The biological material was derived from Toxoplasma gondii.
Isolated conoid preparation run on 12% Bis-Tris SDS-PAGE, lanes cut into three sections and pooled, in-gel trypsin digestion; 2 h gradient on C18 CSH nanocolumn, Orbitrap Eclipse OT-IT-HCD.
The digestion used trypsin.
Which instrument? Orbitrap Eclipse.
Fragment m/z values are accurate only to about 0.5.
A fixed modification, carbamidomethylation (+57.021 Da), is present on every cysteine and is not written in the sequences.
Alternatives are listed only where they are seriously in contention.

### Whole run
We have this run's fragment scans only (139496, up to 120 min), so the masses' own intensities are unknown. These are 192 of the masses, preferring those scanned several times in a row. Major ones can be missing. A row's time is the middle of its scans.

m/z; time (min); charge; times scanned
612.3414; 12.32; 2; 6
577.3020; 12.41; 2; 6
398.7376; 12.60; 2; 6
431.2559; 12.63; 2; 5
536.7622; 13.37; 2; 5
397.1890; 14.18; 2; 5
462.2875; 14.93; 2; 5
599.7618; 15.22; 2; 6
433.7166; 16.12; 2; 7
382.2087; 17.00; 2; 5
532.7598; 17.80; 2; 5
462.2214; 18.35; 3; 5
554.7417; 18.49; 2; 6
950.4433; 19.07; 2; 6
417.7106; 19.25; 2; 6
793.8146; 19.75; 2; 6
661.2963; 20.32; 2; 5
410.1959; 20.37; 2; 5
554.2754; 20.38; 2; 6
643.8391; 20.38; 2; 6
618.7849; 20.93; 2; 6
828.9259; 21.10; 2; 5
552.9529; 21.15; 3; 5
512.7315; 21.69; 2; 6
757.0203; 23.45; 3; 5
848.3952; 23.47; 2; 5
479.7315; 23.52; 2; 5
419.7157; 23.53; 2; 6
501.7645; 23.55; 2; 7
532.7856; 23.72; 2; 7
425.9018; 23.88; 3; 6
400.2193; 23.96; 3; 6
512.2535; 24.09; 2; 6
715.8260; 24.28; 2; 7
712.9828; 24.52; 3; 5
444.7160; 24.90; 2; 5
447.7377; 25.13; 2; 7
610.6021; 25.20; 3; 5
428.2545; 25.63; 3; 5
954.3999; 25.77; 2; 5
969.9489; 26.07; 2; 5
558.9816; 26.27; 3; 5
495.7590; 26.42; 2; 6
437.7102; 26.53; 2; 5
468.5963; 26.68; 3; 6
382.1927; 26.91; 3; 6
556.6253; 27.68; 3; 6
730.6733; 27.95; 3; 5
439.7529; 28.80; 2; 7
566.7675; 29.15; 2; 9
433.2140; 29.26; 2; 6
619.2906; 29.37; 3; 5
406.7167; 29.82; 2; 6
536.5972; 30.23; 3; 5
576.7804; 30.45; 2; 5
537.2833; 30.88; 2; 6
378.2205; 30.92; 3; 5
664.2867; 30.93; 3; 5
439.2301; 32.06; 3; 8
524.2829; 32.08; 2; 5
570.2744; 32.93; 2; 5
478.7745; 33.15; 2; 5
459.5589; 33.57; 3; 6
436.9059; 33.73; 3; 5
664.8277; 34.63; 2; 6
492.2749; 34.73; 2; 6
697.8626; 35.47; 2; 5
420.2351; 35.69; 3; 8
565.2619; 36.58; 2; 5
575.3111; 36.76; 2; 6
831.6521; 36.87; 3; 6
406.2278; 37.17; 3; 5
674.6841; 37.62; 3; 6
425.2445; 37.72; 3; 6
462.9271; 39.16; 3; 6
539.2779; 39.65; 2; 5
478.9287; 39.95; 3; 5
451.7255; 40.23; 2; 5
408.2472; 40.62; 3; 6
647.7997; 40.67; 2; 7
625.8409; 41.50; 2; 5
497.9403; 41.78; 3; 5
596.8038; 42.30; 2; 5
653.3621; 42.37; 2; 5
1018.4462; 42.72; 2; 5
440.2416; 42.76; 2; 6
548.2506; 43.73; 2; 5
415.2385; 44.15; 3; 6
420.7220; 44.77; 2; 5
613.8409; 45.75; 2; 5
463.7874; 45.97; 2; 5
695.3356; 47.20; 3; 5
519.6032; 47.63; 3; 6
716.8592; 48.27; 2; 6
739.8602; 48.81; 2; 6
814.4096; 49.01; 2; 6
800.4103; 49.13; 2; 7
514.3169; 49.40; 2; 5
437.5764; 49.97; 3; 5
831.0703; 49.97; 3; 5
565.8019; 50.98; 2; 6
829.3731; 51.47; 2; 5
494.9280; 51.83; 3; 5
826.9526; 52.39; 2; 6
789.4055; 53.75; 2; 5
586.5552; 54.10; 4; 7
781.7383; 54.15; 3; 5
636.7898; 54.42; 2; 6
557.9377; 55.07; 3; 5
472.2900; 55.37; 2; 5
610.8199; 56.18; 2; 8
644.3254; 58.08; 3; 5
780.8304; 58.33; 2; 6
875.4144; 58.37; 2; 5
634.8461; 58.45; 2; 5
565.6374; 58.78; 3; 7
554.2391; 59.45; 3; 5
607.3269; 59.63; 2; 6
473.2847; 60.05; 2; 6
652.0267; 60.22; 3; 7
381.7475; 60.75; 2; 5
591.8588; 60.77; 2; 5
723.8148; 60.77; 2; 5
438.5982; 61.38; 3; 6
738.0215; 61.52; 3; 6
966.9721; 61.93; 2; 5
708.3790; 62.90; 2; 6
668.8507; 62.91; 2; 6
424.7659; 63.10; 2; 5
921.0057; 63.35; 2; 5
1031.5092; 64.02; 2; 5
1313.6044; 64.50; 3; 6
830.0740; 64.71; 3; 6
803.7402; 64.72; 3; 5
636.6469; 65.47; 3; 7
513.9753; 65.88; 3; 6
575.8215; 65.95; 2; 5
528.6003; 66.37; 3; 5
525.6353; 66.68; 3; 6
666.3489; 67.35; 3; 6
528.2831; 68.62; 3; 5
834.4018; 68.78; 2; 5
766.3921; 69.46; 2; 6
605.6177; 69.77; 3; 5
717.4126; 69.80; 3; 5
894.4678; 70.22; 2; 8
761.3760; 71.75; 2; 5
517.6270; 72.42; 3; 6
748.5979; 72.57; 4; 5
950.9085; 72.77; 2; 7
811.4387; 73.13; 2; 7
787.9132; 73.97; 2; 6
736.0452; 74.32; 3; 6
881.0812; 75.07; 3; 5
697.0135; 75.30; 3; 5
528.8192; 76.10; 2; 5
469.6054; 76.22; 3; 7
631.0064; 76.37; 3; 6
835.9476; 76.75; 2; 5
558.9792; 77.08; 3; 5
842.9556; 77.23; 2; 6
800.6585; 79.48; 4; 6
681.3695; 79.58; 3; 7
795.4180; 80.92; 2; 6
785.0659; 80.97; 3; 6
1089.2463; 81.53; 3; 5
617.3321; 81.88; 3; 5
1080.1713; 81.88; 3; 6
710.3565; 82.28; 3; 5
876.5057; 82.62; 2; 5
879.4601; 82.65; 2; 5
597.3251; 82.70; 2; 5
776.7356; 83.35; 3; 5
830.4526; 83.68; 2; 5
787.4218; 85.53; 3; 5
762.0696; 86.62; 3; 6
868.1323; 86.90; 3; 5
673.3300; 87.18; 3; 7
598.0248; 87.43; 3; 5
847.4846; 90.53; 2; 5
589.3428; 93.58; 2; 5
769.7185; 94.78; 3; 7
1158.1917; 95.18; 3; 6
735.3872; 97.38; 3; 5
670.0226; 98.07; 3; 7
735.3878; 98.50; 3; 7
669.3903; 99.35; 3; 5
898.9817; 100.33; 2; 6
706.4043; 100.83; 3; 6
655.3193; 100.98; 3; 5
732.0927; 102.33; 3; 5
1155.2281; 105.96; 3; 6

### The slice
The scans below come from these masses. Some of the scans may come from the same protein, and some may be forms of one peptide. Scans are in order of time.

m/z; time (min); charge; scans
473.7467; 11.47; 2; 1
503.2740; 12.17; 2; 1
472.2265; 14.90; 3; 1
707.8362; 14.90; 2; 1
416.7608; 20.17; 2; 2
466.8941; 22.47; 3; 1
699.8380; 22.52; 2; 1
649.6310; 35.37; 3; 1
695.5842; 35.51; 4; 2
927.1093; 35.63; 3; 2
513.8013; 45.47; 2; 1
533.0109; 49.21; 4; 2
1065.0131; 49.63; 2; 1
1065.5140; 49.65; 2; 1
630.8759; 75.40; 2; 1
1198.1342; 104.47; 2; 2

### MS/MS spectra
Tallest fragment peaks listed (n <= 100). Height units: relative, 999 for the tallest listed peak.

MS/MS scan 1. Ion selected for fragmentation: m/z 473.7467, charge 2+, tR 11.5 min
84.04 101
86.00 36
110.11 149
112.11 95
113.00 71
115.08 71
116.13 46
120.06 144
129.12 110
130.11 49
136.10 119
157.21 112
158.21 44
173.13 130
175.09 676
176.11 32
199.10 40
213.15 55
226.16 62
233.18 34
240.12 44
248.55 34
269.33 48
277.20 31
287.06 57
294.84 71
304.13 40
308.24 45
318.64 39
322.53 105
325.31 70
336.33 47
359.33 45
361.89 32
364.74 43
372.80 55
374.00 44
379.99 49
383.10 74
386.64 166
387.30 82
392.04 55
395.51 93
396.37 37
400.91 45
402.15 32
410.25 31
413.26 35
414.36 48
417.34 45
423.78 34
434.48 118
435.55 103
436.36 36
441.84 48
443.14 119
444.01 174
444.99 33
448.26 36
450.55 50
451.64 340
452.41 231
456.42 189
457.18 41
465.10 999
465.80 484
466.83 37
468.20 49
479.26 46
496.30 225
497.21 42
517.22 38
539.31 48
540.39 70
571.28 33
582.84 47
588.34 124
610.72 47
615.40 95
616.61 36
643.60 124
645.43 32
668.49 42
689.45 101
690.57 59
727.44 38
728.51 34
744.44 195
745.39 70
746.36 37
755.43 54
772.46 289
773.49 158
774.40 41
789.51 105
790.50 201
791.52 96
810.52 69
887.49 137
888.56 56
Annotated peaks: [(465.10, "parent-H2O++"), (175.09, "y1+"), (772.46, "b6+"), (496.30, "b4+"), (790.50, "y6+"), (744.44, "a6+"), (773.49, "b6+ isotope"), (110.11, "imm H"), (120.06, "imm F"), (588.34, "y4+"), (157.21, "y1-H2O+"), (129.12, "a1+"), (689.45, "y5+"), (791.52, "y6+ isotope"), (615.40, "a5+"), (690.57, "y5+ isotope"), (755.43, "b6-NH3+"), (479.26, "b4-NH3+"), (359.33, "b3+"), (497.21, "b4+ isotope")]
Candidate: RTTHFER
Confidence: 99%
Protein: Rhoptry kinase family protein ROP40 (Incomplete catalytic triad) (TGRH88_015830, A0A7J6KD78)

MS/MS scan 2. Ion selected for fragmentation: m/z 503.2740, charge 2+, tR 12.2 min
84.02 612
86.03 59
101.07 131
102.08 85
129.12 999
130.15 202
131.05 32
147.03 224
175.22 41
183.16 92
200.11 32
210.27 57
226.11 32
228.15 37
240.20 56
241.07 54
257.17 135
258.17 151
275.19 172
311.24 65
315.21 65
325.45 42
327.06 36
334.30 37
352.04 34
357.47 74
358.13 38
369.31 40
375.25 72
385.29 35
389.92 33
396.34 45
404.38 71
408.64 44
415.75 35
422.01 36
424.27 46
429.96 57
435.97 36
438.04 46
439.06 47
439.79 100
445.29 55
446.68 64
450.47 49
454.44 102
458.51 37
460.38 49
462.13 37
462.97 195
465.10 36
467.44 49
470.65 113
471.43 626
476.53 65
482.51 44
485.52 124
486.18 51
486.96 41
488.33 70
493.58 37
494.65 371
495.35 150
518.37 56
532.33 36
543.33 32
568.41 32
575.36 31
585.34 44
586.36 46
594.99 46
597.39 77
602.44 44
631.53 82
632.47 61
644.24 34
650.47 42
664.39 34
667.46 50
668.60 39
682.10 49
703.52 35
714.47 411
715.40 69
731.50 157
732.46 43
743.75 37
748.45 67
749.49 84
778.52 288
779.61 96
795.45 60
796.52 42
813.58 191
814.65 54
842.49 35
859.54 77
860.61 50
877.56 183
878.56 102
Annotated peaks: [(129.12, "y1-H2O+"), (471.43, "b4-NH3+"), (714.47, "b6-NH3+"), (494.65, "parent-H2O++"), (778.52, "y6+"), (147.03, "y1+"), (877.56, "y7+"), (275.19, "y2+"), (731.50, "b6+"), (258.17, "y2-NH3+"), (257.17, "y2-H2O+"), (101.07, "a1+"), (878.56, "y7+ isotope"), (779.61, "y6+ isotope"), (631.53, "y5+"), (375.25, "b3+"), (404.38, "y3+"), (488.33, "b4+"), (715.40, "b6-NH3+ isotope"), (210.27, "b2-H2O+"), (518.37, "y4+"), (602.44, "b5+"), (732.46, "b6+ isotope"), (228.15, "b2+"), (842.49, "b7-NH3+")]
Candidate: KVM(ox)LNEQK
Confidence: 99%
Protein: Rhoptry kinase family protein ROP40 (Incomplete catalytic triad) (TGRH88_015830, A0A7J6KD78)

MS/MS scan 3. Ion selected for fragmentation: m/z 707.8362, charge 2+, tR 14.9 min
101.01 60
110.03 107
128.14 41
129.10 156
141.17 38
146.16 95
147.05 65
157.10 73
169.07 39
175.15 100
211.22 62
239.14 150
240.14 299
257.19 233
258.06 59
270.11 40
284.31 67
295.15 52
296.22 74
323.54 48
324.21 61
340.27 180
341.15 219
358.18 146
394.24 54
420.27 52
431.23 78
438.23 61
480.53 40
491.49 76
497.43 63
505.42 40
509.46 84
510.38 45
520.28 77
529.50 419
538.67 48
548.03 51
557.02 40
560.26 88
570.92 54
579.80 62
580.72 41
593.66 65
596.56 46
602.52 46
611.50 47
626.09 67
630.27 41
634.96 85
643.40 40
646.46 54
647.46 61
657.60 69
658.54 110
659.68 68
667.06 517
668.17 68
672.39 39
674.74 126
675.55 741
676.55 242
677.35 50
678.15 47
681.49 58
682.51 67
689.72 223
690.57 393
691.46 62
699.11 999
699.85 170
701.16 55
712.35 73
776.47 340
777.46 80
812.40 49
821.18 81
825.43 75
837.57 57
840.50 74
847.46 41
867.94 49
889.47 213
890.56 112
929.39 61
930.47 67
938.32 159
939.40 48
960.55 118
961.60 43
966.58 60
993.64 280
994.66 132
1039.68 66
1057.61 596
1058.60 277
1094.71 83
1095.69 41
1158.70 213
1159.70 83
Annotated peaks: [(699.11, "parent-H2O++"), (675.55, "y5+"), (1057.61, "y9+"), (529.50, "y9++"), (776.47, "y6+"), (240.14, "b2-NH3+"), (1058.60, "y9+ isotope"), (676.55, "y5+ isotope"), (257.19, "b2+"), (341.15, "b3-NH3+"), (1158.70, "y10+"), (889.47, "y7+"), (340.27, "b3-H2O+"), (129.10, "y1-H2O+"), (239.14, "b2-H2O+"), (358.18, "b3+"), (960.55, "y8+"), (890.56, "y7+ isotope"), (110.03, "imm H"), (560.26, "y4+"), (634.96, "b11++ or y11-H2O++"), (509.46, "b5-NH3+"), (1159.70, "y10+ isotope"), (777.46, "y6+ isotope"), (431.23, "y3+"), (284.31, "y2+"), (1039.68, "y9-H2O+"), (438.23, "b4-NH3+"), (966.58, "b9-H2O+"), (837.57, "b8-H2O+"), (961.60, "y8+ isotope")]
Candidate: QQTPALTDEM(ox)HK
Confidence: 99%
Protein: Rhoptry kinase family protein ROP40 (Incomplete catalytic triad) (TGRH88_015830, A0A7J6KD78)

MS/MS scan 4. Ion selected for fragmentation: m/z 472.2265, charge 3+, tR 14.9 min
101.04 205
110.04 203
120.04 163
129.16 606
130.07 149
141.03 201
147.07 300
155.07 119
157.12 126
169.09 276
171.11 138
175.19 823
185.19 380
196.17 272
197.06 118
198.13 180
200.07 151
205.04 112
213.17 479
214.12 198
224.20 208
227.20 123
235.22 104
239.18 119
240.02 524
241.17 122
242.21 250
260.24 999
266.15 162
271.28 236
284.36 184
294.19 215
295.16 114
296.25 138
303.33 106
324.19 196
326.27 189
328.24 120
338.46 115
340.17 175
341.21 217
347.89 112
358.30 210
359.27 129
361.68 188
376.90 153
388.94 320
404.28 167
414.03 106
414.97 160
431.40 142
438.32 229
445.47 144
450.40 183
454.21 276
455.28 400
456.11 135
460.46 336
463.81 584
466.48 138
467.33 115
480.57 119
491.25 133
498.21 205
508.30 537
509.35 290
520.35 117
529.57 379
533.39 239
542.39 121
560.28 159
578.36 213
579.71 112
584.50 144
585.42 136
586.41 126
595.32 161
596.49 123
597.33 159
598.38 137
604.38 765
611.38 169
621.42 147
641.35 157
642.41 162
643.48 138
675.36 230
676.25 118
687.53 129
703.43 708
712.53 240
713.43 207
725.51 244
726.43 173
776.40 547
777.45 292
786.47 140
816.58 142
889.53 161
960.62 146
The same neutral mass as scan 3, in a different charge state and at about the same time. Shared peaks include that scan's y2+, y3+, y4+, y5+, y6+, y7+, y8+ and y9++.
Annotated peaks: [(129.16, "y1-H2O+ or b2++"), (776.40, "y6+"), (508.30, "b5-H2O+"), (455.28, "b4+"), (529.57, "y9++"), (388.94, "y6++"), (147.07, "y1+"), (777.45, "y6+ isotope"), (675.36, "y5+"), (358.30, "b3+"), (110.04, "imm H"), (284.36, "y2+"), (340.17, "b3-H2O+"), (889.53, "y7+"), (560.28, "y4+"), (960.62, "y8+"), (445.47, "y7++"), (431.40, "y3+"), (466.48, "parent-H2O+++"), (456.11, "b4+ isotope"), (239.18, "b2-H2O+"), (676.25, "y5+ isotope")]
Candidate: QQTPALTDEM(ox)HK
Confidence: 99%
Protein: Rhoptry kinase family protein ROP40 (Incomplete catalytic triad) (TGRH88_015830, A0A7J6KD78)

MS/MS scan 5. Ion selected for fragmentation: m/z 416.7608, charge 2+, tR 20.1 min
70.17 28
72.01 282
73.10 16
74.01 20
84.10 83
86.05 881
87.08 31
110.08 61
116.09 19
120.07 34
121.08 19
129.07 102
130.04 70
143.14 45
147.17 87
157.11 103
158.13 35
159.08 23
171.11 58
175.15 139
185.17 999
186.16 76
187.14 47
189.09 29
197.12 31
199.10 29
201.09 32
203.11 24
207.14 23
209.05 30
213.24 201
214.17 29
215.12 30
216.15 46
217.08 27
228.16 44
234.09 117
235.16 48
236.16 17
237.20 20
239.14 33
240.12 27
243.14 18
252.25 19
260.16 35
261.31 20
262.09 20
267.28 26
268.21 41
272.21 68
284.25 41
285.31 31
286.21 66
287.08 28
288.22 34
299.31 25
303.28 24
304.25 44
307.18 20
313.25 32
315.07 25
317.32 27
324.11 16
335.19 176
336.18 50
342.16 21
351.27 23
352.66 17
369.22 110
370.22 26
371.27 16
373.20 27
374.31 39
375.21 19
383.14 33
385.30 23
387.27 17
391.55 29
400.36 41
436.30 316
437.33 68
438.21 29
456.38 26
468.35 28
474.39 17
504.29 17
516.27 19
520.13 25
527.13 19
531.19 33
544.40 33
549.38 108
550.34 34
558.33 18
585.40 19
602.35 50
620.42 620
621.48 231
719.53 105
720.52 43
Annotated peaks: [(185.17, "a2+"), (620.42, "y6+"), (436.30, "y4+"), (72.01, "imm V"), (621.48, "y6+ isotope"), (213.24, "b2+"), (335.19, "y3+"), (234.09, "y2+"), (549.38, "y5+"), (719.53, "y7+"), (129.07, "y1-H2O+"), (147.17, "y1+"), (437.33, "y4+ isotope"), (216.15, "y2-H2O+"), (720.52, "y7+ isotope"), (284.25, "b3+"), (550.34, "y5+ isotope")]
Candidate: LVAITTSK
Confidence: 99%
Protein: Rhoptry kinase family protein ROP40 (Incomplete catalytic triad) (TGRH88_015830, A0A7J6KD78)

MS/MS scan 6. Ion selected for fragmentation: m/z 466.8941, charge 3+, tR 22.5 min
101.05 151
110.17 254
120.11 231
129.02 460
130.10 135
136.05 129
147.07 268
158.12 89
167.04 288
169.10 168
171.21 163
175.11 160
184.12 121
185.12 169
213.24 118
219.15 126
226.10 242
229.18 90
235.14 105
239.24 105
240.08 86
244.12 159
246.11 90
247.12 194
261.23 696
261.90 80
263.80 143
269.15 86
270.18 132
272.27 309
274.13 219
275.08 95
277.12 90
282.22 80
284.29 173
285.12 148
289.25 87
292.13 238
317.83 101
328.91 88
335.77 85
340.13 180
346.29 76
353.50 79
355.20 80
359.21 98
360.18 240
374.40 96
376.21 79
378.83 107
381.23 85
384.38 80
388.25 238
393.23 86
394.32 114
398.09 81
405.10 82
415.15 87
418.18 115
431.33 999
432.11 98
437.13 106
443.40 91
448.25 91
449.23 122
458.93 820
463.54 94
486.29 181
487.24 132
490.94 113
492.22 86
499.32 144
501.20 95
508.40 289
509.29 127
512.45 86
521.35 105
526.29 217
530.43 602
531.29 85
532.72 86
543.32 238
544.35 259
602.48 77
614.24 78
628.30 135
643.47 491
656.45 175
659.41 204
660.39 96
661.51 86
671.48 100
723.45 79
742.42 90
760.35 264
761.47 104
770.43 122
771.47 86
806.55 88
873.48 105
Compared with scan 4, the neutral mass is about 16.00 Da lighter. Recurring here: scan 4's y1+ and y2+. Shifted by that mass: scan 4's y3+ to 415.15, y4+ to 544.35, y5+ to 659.41, y6+ to 760.35, y7+ to 873.48.
Annotated peaks: [(129.02, "y1-H2O+"), (147.07, "y1+"), (760.35, "y6+"), (544.35, "y4+"), (110.17, "imm H"), (526.29, "b5+ or y4-H2O+"), (659.41, "y5+"), (284.29, "y2+"), (101.05, "a1+"), (873.48, "y7+"), (521.35, "y9++"), (761.47, "y6+ isotope"), (660.39, "y5+ isotope"), (229.18, "a2+"), (415.15, "y3+"), (723.45, "b7-NH3+")]
Candidate: QQTPALTDEMHK
Confidence: 99%
Protein: Rhoptry kinase family protein ROP40 (Incomplete catalytic triad) (TGRH88_015830, A0A7J6KD78)

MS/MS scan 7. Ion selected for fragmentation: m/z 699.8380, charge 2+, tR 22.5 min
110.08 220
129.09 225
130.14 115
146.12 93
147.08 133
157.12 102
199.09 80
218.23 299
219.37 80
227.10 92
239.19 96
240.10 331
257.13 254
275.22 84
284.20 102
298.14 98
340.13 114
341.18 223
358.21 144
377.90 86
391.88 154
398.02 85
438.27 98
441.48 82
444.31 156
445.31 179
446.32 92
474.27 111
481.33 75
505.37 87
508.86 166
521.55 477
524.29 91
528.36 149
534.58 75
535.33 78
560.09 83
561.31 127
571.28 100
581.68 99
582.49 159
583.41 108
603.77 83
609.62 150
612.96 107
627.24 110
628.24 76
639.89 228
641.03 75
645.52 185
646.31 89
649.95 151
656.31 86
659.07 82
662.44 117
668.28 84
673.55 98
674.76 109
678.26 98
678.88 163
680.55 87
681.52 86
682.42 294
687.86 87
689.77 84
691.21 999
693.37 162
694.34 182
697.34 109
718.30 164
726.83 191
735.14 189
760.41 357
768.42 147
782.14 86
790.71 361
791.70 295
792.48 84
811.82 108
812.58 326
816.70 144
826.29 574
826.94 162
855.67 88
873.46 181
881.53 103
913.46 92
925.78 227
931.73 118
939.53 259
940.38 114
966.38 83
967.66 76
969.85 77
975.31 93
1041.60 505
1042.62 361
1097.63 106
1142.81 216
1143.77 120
Same neutral mass as scan 6, at another charge and at about the same time. The peaks in common include scan 6's y1+, y2+, y6+, y7+ and y9++.
Annotated peaks: [(691.21, "parent-H2O++"), (1041.60, "y9+"), (521.55, "y9++"), (1042.62, "y9+ isotope"), (760.41, "y6+"), (240.10, "b2-NH3+"), (257.13, "b2+"), (341.18, "b3-NH3+"), (110.08, "imm H"), (873.46, "y7+"), (358.21, "b3+"), (147.08, "y1+"), (340.13, "b3-H2O+"), (284.20, "y2+"), (438.27, "b4-NH3+"), (239.19, "b2-H2O+"), (967.66, "b9-NH3+")]
Candidate: QQTPALTDEMHK
Confidence: 99%
Protein: Rhoptry kinase family protein ROP40 (Incomplete catalytic triad) (TGRH88_015830, A0A7J6KD78)

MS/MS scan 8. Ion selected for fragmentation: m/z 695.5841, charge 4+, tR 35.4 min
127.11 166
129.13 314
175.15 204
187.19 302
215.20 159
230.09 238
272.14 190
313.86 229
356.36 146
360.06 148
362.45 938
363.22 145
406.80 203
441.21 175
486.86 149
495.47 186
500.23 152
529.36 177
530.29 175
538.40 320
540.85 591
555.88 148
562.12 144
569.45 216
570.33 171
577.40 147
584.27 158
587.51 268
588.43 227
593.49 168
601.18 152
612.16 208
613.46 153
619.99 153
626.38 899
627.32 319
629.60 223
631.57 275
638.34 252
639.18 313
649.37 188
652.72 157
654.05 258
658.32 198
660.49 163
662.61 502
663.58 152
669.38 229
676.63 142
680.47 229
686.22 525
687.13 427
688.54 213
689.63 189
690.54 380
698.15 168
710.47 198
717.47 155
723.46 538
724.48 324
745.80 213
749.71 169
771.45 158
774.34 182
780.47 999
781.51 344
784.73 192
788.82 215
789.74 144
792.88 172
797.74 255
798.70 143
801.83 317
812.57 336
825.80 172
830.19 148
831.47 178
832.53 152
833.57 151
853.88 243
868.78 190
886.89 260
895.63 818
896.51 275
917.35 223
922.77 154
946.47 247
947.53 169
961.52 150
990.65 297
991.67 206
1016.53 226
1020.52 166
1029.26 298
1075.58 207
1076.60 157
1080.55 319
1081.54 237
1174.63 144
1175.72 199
Annotated peaks: [(780.47, "y8+"), (362.45, "y7++"), (626.38, "y6+"), (895.63, "b19++"), (723.46, "y7+"), (781.51, "y8+ isotope"), (724.48, "y7+ isotope"), (538.40, "b11++"), (627.32, "y6+ isotope"), (1029.26, "b22++"), (990.65, "y10+"), (946.47, "b10+"), (313.86, "y6++"), (688.54, "y13++"), (991.67, "y10+ isotope"), (175.15, "y1+"), (272.14, "y2+"), (774.34, "b8+"), (831.47, "b9+ or b18++"), (529.36, "y5+"), (947.53, "b10+ isotope"), (215.20, "a3+")]
Candidate: GKGDEEASGDEGASGGKEQPLGPPSGIPR
Confidence: 99%
Protein: Rhoptry kinase family protein ROP40 (Incomplete catalytic triad) (TGRH88_015830, A0A7J6KD78)

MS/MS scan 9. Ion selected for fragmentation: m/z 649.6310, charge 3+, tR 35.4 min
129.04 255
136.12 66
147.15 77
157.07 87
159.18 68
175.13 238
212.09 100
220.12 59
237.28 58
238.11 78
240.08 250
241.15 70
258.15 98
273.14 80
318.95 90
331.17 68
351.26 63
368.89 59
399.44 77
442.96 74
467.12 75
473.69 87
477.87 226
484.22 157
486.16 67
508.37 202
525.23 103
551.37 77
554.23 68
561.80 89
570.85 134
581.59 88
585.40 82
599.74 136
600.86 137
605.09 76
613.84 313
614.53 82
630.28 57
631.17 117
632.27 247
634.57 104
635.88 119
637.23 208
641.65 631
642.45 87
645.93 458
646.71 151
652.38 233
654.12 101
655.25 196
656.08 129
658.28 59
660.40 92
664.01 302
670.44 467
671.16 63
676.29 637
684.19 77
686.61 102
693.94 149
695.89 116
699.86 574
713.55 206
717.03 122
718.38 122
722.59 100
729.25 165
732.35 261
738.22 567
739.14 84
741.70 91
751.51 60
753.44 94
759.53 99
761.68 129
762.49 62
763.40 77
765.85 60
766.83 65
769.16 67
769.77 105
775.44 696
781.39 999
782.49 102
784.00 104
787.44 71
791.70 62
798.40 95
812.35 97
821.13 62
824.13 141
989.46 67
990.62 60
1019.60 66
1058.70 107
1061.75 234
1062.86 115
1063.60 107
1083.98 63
Annotated peaks: no assignments
Candidate: unidentified

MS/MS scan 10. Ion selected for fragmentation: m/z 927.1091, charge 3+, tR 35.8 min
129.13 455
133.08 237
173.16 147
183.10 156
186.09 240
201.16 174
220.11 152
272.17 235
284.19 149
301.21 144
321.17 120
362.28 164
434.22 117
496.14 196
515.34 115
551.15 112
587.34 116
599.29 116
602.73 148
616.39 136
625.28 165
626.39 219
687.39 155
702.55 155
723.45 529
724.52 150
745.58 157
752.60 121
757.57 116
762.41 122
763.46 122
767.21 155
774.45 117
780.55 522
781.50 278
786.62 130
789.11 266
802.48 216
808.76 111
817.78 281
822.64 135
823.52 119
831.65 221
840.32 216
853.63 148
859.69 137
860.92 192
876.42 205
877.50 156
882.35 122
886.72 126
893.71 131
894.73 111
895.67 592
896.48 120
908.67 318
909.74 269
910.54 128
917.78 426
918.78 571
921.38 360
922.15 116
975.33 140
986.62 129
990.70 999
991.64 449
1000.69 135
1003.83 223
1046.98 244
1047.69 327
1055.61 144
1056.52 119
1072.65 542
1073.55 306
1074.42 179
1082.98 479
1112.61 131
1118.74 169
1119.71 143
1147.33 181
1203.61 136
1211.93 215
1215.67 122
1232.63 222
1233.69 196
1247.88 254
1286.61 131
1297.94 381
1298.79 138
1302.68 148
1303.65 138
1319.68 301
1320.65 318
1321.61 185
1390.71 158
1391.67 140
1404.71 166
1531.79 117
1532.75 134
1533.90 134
The same neutral mass as scan 8, in a different charge state and at about the same time. Recurring here: scan 8's b8+, b19++, y2+, y6+, y7+, y8+ and y10+.
Annotated peaks: [(990.70, "y10+"), (895.67, "b19++"), (723.45, "y7+"), (780.55, "y8+"), (1082.98, "y23++"), (991.64, "y10+ isotope"), (917.78, "y19++"), (1297.94, "y27++"), (921.38, "parent-H2O+++"), (781.50, "y8+ isotope"), (789.11, "y16++"), (1247.88, "y12+"), (1046.98, "y22++"), (186.09, "b2+"), (272.17, "y2+"), (1003.83, "y21++"), (626.39, "y6+"), (1211.93, "y25++"), (1147.33, "y24++"), (1118.74, "y11+"), (1404.71, "b16+"), (745.58, "y15++"), (687.39, "b7+"), (767.21, "b17++"), (724.52, "y7+ isotope"), (1119.71, "y11+ isotope"), (975.33, "y20++"), (616.39, "b6+"), (1203.61, "b13+"), (1000.69, "b21++"), (1533.90, "b17+ isotope"), (1532.75, "b17+"), (893.71, "y9+"), (763.46, "y8-NH3+"), (774.45, "b8+"), (599.29, "b6-NH3+")]
Candidate: GKGDEEASGDEGASGGKEQPLGPPSGIPR
Confidence: 99%
Protein: Rhoptry kinase family protein ROP40 (Incomplete catalytic triad) (TGRH88_015830, A0A7J6KD78)

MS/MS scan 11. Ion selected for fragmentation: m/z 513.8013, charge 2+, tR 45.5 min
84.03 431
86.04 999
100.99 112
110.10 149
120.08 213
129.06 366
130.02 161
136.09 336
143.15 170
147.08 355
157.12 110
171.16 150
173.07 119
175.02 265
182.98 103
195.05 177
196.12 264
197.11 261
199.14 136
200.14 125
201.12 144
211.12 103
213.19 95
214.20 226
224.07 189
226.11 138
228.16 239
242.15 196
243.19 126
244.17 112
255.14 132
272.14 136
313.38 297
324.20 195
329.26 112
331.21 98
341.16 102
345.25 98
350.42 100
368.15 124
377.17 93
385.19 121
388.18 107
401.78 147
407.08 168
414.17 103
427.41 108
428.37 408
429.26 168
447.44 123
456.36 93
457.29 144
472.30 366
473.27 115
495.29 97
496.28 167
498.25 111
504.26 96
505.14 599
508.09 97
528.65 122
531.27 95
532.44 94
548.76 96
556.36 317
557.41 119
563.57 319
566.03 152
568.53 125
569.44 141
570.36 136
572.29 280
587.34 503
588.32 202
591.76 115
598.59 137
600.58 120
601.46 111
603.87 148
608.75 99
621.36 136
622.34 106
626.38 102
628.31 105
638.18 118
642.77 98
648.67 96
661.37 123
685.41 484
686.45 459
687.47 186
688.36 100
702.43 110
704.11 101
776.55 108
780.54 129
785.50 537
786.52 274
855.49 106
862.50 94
Annotated peaks: [(86.04, "imm L/I"), (505.14, "parent-H2O++"), (785.50, "y7+"), (587.34, "y5+"), (472.30, "y4+"), (786.52, "y7+ isotope"), (214.20, "a2+"), (588.32, "y5+ isotope"), (242.15, "b2+"), (324.20, "b3-NH3+"), (224.07, "b2-H2O+"), (272.14, "y2+"), (255.14, "y2-NH3+"), (385.19, "y3+"), (473.27, "y4+ isotope"), (100.99, "a1+"), (157.12, "y1-H2O+"), (341.16, "b3+")]
Candidate: QIVVDSLPR
Confidence: 99%
Protein: Uroporphyrinogen-III synthase (TGME49_264200, S8F578)

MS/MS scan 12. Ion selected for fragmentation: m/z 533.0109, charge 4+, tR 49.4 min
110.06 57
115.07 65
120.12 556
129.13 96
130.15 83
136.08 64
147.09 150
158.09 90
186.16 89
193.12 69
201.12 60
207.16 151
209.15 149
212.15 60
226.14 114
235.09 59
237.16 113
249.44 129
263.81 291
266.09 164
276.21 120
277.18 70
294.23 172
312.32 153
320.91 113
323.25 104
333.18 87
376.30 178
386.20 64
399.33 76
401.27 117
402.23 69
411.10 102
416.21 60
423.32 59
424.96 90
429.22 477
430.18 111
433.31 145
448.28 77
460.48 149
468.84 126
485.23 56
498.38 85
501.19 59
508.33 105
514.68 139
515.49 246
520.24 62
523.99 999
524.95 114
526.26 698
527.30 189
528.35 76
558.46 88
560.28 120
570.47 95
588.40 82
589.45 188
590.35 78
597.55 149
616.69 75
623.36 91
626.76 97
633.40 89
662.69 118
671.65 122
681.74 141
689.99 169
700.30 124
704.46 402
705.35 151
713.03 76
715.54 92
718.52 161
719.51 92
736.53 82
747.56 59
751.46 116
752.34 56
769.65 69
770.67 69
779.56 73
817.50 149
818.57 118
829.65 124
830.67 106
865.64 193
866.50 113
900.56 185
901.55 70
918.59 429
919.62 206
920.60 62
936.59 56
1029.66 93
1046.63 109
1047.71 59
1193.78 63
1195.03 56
Annotated peaks: [(523.99, "y9++"), (526.26, "b5+"), (120.12, "imm F"), (429.22, "b4+"), (918.59, "y8+ or b17++"), (704.46, "y6+"), (263.81, "b5++"), (527.30, "b5+ isotope"), (900.56, "y8-H2O+"), (376.30, "b7++"), (294.23, "y2+"), (689.99, "y12++"), (266.09, "b3+"), (312.32, "b6++"), (705.35, "y6+ isotope"), (147.09, "y1+"), (597.55, "y10++ or b11-H2O++"), (209.15, "b2+"), (817.50, "y7+"), (433.31, "b8++"), (468.84, "b9++"), (560.28, "y4+"), (276.21, "y2-H2O+"), (751.46, "b7+"), (430.18, "b4+ isotope"), (1046.63, "y9+"), (508.33, "b5-H2O+"), (129.13, "y1-H2O+"), (1029.66, "y18++"), (623.36, "b6+"), (136.08, "imm Y"), (1193.78, "y10+"), (212.15, "y3++"), (1047.71, "y9+ isotope"), (423.32, "y3+"), (110.06, "imm H"), (752.34, "b7+ isotope"), (936.59, "b9+")]
Candidate: AHGYPPQNAFQTLGSHEFK
Confidence: 99%
Protein: Rhoptry kinase family protein ROP40 (Incomplete catalytic triad) (TGRH88_015830, A0A7J6KD78)

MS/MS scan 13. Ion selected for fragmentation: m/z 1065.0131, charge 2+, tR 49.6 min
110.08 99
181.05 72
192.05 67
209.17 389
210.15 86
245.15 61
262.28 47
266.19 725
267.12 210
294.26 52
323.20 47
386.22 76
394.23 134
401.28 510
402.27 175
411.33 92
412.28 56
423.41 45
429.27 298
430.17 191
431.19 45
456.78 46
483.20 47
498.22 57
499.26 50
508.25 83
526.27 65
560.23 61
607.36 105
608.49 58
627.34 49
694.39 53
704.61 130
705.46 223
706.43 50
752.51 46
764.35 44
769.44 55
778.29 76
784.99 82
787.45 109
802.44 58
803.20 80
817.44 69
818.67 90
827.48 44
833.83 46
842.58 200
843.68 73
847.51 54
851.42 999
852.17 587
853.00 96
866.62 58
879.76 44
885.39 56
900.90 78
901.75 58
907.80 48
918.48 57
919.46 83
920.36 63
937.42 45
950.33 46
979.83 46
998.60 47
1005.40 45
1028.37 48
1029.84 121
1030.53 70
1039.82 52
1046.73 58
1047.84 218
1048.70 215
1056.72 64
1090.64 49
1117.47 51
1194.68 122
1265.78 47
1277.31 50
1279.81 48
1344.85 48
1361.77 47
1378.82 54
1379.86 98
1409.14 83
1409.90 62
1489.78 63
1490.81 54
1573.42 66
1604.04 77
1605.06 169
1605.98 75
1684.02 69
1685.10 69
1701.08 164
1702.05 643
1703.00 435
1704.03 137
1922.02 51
Same neutral mass as scan 12, at another charge and at about the same time. Shared peaks include that scan's b4+, b5+, y2+, y3+, y4+, y7+, y9+ and y18++.
Annotated peaks: [(851.42, "y15++"), (266.19, "b3+"), (401.28, "a4+"), (209.17, "b2+"), (429.27, "b4+"), (1701.08, "y15+"), (704.61, "b13-H2O++ or y6+"), (1194.68, "b11-NH3+"), (1029.84, "y18++"), (110.08, "imm H"), (411.33, "b4-H2O+"), (919.46, "b9-NH3+"), (508.25, "b5-H2O+"), (817.44, "y7+"), (526.27, "b5+"), (1489.78, "y13-NH3+"), (920.36, "b9-NH3+ isotope"), (560.23, "y4+"), (802.44, "y14++"), (1046.73, "y9+"), (1378.82, "y12+"), (1490.81, "y13-NH3+ isotope"), (847.51, "b8-H2O+"), (294.26, "y2+"), (1361.77, "y12-NH3+"), (423.41, "y3+")]
Candidate: AHGYPPQNAFQTLGSHEFK
Confidence: 99%
Protein: Rhoptry kinase family protein ROP40 (Incomplete catalytic triad) (TGRH88_015830, A0A7J6KD78)

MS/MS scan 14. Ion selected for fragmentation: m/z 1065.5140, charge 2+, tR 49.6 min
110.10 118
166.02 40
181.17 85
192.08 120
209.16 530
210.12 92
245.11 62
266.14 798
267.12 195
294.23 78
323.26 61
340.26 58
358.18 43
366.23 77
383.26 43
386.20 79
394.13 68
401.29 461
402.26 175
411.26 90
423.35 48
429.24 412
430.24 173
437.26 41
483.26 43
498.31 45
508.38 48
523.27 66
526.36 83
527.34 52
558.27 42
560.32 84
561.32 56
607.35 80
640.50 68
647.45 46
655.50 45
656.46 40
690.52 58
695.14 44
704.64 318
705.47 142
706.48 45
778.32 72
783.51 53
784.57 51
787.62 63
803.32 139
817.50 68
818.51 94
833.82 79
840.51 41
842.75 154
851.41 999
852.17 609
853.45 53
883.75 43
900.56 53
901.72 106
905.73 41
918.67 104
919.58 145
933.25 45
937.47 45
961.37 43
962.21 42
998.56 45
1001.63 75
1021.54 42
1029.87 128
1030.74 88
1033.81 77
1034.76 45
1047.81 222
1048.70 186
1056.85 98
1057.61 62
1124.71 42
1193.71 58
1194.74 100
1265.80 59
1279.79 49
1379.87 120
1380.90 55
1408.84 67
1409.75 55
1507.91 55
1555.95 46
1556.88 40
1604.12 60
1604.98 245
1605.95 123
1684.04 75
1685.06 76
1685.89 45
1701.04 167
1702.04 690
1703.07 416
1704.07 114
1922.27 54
Compared with scan 12, the neutral mass is about 1.00 Da heavier. The peaks in common include scan 12's b3+, b4+, b5+, y2+, y3+, y4+, y6+ and y7+.
Annotated peaks: [(851.41, "y15++"), (266.14, "b3+"), (1702.04, "y15+"), (209.16, "b2+"), (401.29, "a4+"), (1703.07, "y15+ isotope"), (429.24, "b4+"), (704.64, "y6+"), (1604.98, "y14+"), (1047.81, "y9+"), (1048.70, "y9+ isotope"), (842.75, "y15-H2O++"), (919.58, "b9-NH3+"), (705.47, "y6+ isotope"), (803.32, "y14++"), (1605.95, "y14+ isotope"), (1379.87, "y12+"), (110.10, "imm H"), (901.72, "y8-NH3+"), (918.67, "y8+"), (1194.74, "y10+"), (1056.85, "parent-H2O++"), (411.26, "b4-H2O+"), (181.17, "a2+"), (560.32, "y4+"), (526.36, "b5+"), (294.23, "y2+"), (1684.04, "y15-H2O+"), (817.50, "y7+"), (1408.84, "b13-H2O+"), (1265.80, "y11+"), (690.52, "y12++"), (1380.90, "y12+ isotope"), (1507.91, "y13+"), (1922.27, "y17+"), (900.56, "y8-H2O+"), (508.38, "b5-H2O+"), (423.35, "y3+"), (647.45, "y5+"), (933.25, "y16++"), (498.31, "a5+")]
Candidate: AHGYPPQNAFQ(deam)TLGSHEFK
Confidence: 75%
Lower-ranked matches: AHGYPPQN(deam)AFQTLGSHEFK, probability 10%
Protein: Rhoptry kinase family protein ROP40 (Incomplete catalytic triad) (TGRH88_015830, A0A7J6KD78)

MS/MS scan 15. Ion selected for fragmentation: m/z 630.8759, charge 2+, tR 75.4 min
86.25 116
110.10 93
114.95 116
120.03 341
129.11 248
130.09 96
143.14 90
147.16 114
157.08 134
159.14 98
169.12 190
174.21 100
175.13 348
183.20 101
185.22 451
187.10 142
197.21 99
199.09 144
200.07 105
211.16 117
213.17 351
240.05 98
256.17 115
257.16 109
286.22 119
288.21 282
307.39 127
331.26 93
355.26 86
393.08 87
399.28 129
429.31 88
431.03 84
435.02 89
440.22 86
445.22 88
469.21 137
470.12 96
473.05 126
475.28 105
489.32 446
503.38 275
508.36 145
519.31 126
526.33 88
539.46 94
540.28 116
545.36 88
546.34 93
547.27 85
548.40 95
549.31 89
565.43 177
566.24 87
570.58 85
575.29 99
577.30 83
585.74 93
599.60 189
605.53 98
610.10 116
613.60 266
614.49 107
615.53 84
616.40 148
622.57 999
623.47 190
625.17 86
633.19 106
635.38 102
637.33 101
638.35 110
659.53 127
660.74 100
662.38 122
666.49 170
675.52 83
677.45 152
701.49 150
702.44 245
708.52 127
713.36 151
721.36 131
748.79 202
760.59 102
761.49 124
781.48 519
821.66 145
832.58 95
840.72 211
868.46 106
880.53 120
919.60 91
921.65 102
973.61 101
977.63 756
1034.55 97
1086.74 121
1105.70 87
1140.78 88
Annotated peaks: [(175.13, "y1+"), (120.03, "imm F"), (288.21, "y2+"), (129.11, "a1+"), (713.36, "b6+"), (157.08, "y1-H2O+"), (662.38, "y5+"), (86.25, "imm L/I"), (973.61, "b8+"), (548.40, "y4+")]
Candidate: RLSLENFLLR
Confidence: 98%
Protein: Rhoptry kinase family protein ROP40 (Incomplete catalytic triad) (TGRH88_015830, A0A7J6KD78)

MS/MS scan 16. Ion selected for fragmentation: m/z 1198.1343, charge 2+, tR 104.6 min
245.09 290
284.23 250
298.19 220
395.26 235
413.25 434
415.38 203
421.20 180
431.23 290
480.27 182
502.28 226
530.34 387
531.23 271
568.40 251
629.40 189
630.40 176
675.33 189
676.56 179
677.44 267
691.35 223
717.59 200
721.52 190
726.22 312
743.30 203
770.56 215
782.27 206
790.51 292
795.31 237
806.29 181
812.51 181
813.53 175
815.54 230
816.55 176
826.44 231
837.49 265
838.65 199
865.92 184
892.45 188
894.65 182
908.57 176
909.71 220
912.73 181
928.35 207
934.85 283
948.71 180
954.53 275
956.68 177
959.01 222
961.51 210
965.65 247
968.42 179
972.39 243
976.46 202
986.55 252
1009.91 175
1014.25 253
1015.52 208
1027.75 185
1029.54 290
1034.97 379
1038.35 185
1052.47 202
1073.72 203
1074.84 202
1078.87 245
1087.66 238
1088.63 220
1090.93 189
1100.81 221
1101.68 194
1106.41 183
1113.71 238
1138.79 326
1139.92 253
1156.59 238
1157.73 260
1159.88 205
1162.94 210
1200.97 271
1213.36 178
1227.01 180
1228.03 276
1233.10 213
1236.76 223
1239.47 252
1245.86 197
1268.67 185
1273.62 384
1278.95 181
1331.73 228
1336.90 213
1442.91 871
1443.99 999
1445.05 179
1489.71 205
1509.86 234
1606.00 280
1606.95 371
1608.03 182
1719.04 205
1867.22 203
Annotated peaks: [(1442.91, "y15+"), (413.25, "b4-H2O+"), (530.34, "b5+"), (790.51, "b7+"), (1029.54, "y10+"), (431.23, "b4+"), (245.09, "b2+"), (1606.00, "y16+"), (677.44, "b6+"), (815.54, "y8+"), (502.28, "a5+"), (1100.81, "y11+"), (1719.04, "y17+"), (1101.68, "y11+ isotope")]
Candidate: M(ox)PSVVFLYPSASATLGQVAEAIK
Confidence: 99%
Protein: Rhoptry kinase family protein ROP40 (Incomplete catalytic triad) (TGRH88_015830, A0A7J6KD78)

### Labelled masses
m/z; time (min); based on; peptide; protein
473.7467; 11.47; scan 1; RTTHFER; Rhoptry kinase family protein ROP40 (Incomplete catalytic triad) (A0A7J6KD78)
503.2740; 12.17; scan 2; KVM(ox)LNEQK; Rhoptry kinase family protein ROP40 (Incomplete catalytic triad) (A0A7J6KD78)
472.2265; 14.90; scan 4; QQTPALTDEM(ox)HK; Rhoptry kinase family protein ROP40 (Incomplete catalytic triad) (A0A7J6KD78)
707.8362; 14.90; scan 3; QQTPALTDEM(ox)HK; Rhoptry kinase family protein ROP40 (Incomplete catalytic triad) (A0A7J6KD78)
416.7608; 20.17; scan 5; LVAITTSK; Rhoptry kinase family protein ROP40 (Incomplete catalytic triad) (A0A7J6KD78)
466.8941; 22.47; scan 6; QQTPALTDEMHK; Rhoptry kinase family protein ROP40 (Incomplete catalytic triad) (A0A7J6KD78)
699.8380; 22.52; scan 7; QQTPALTDEMHK; Rhoptry kinase family protein ROP40 (Incomplete catalytic triad) (A0A7J6KD78)
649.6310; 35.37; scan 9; no label; -
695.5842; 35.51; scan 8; GKGDEEASGDEGASGGKEQPLGPPSGIPR; Rhoptry kinase family protein ROP40 (Incomplete catalytic triad) (A0A7J6KD78)
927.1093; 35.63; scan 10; GKGDEEASGDEGASGGKEQPLGPPSGIPR; Rhoptry kinase family protein ROP40 (Incomplete catalytic triad) (A0A7J6KD78)
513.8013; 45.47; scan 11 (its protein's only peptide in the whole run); QIVVDSLPR; Uroporphyrinogen-III synthase (S8F578) (rests on one peptide)
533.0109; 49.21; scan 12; AHGYPPQNAFQTLGSHEFK; Rhoptry kinase family protein ROP40 (Incomplete catalytic triad) (A0A7J6KD78)
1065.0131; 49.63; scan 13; AHGYPPQNAFQTLGSHEFK; Rhoptry kinase family protein ROP40 (Incomplete catalytic triad) (A0A7J6KD78)
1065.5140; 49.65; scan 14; AHGYPPQNAFQ(deam)TLGSHEFK (uncertain); Rhoptry kinase family protein ROP40 (Incomplete catalytic triad) (A0A7J6KD78)
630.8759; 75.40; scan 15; RLSLENFLLR; Rhoptry kinase family protein ROP40 (Incomplete catalytic triad) (A0A7J6KD78)
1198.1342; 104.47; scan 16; M(ox)PSVVFLYPSASATLGQVAEAIK; Rhoptry kinase family protein ROP40 (Incomplete catalytic triad) (A0A7J6KD78)

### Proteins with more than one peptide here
- Scans 1, 2, 3, 4, 5, 6, 7, 8, 10, 12, 13, 14, 15 and 16: 8 peptides of Rhoptry kinase family protein ROP40 (Incomplete catalytic triad) (TGRH88_015830, A0A7J6KD78). These scans cover residues 91-119, 188-199, 223-229, 269-276, 319-341, 367-374, 380-389 and 487-505 of its 525 residues.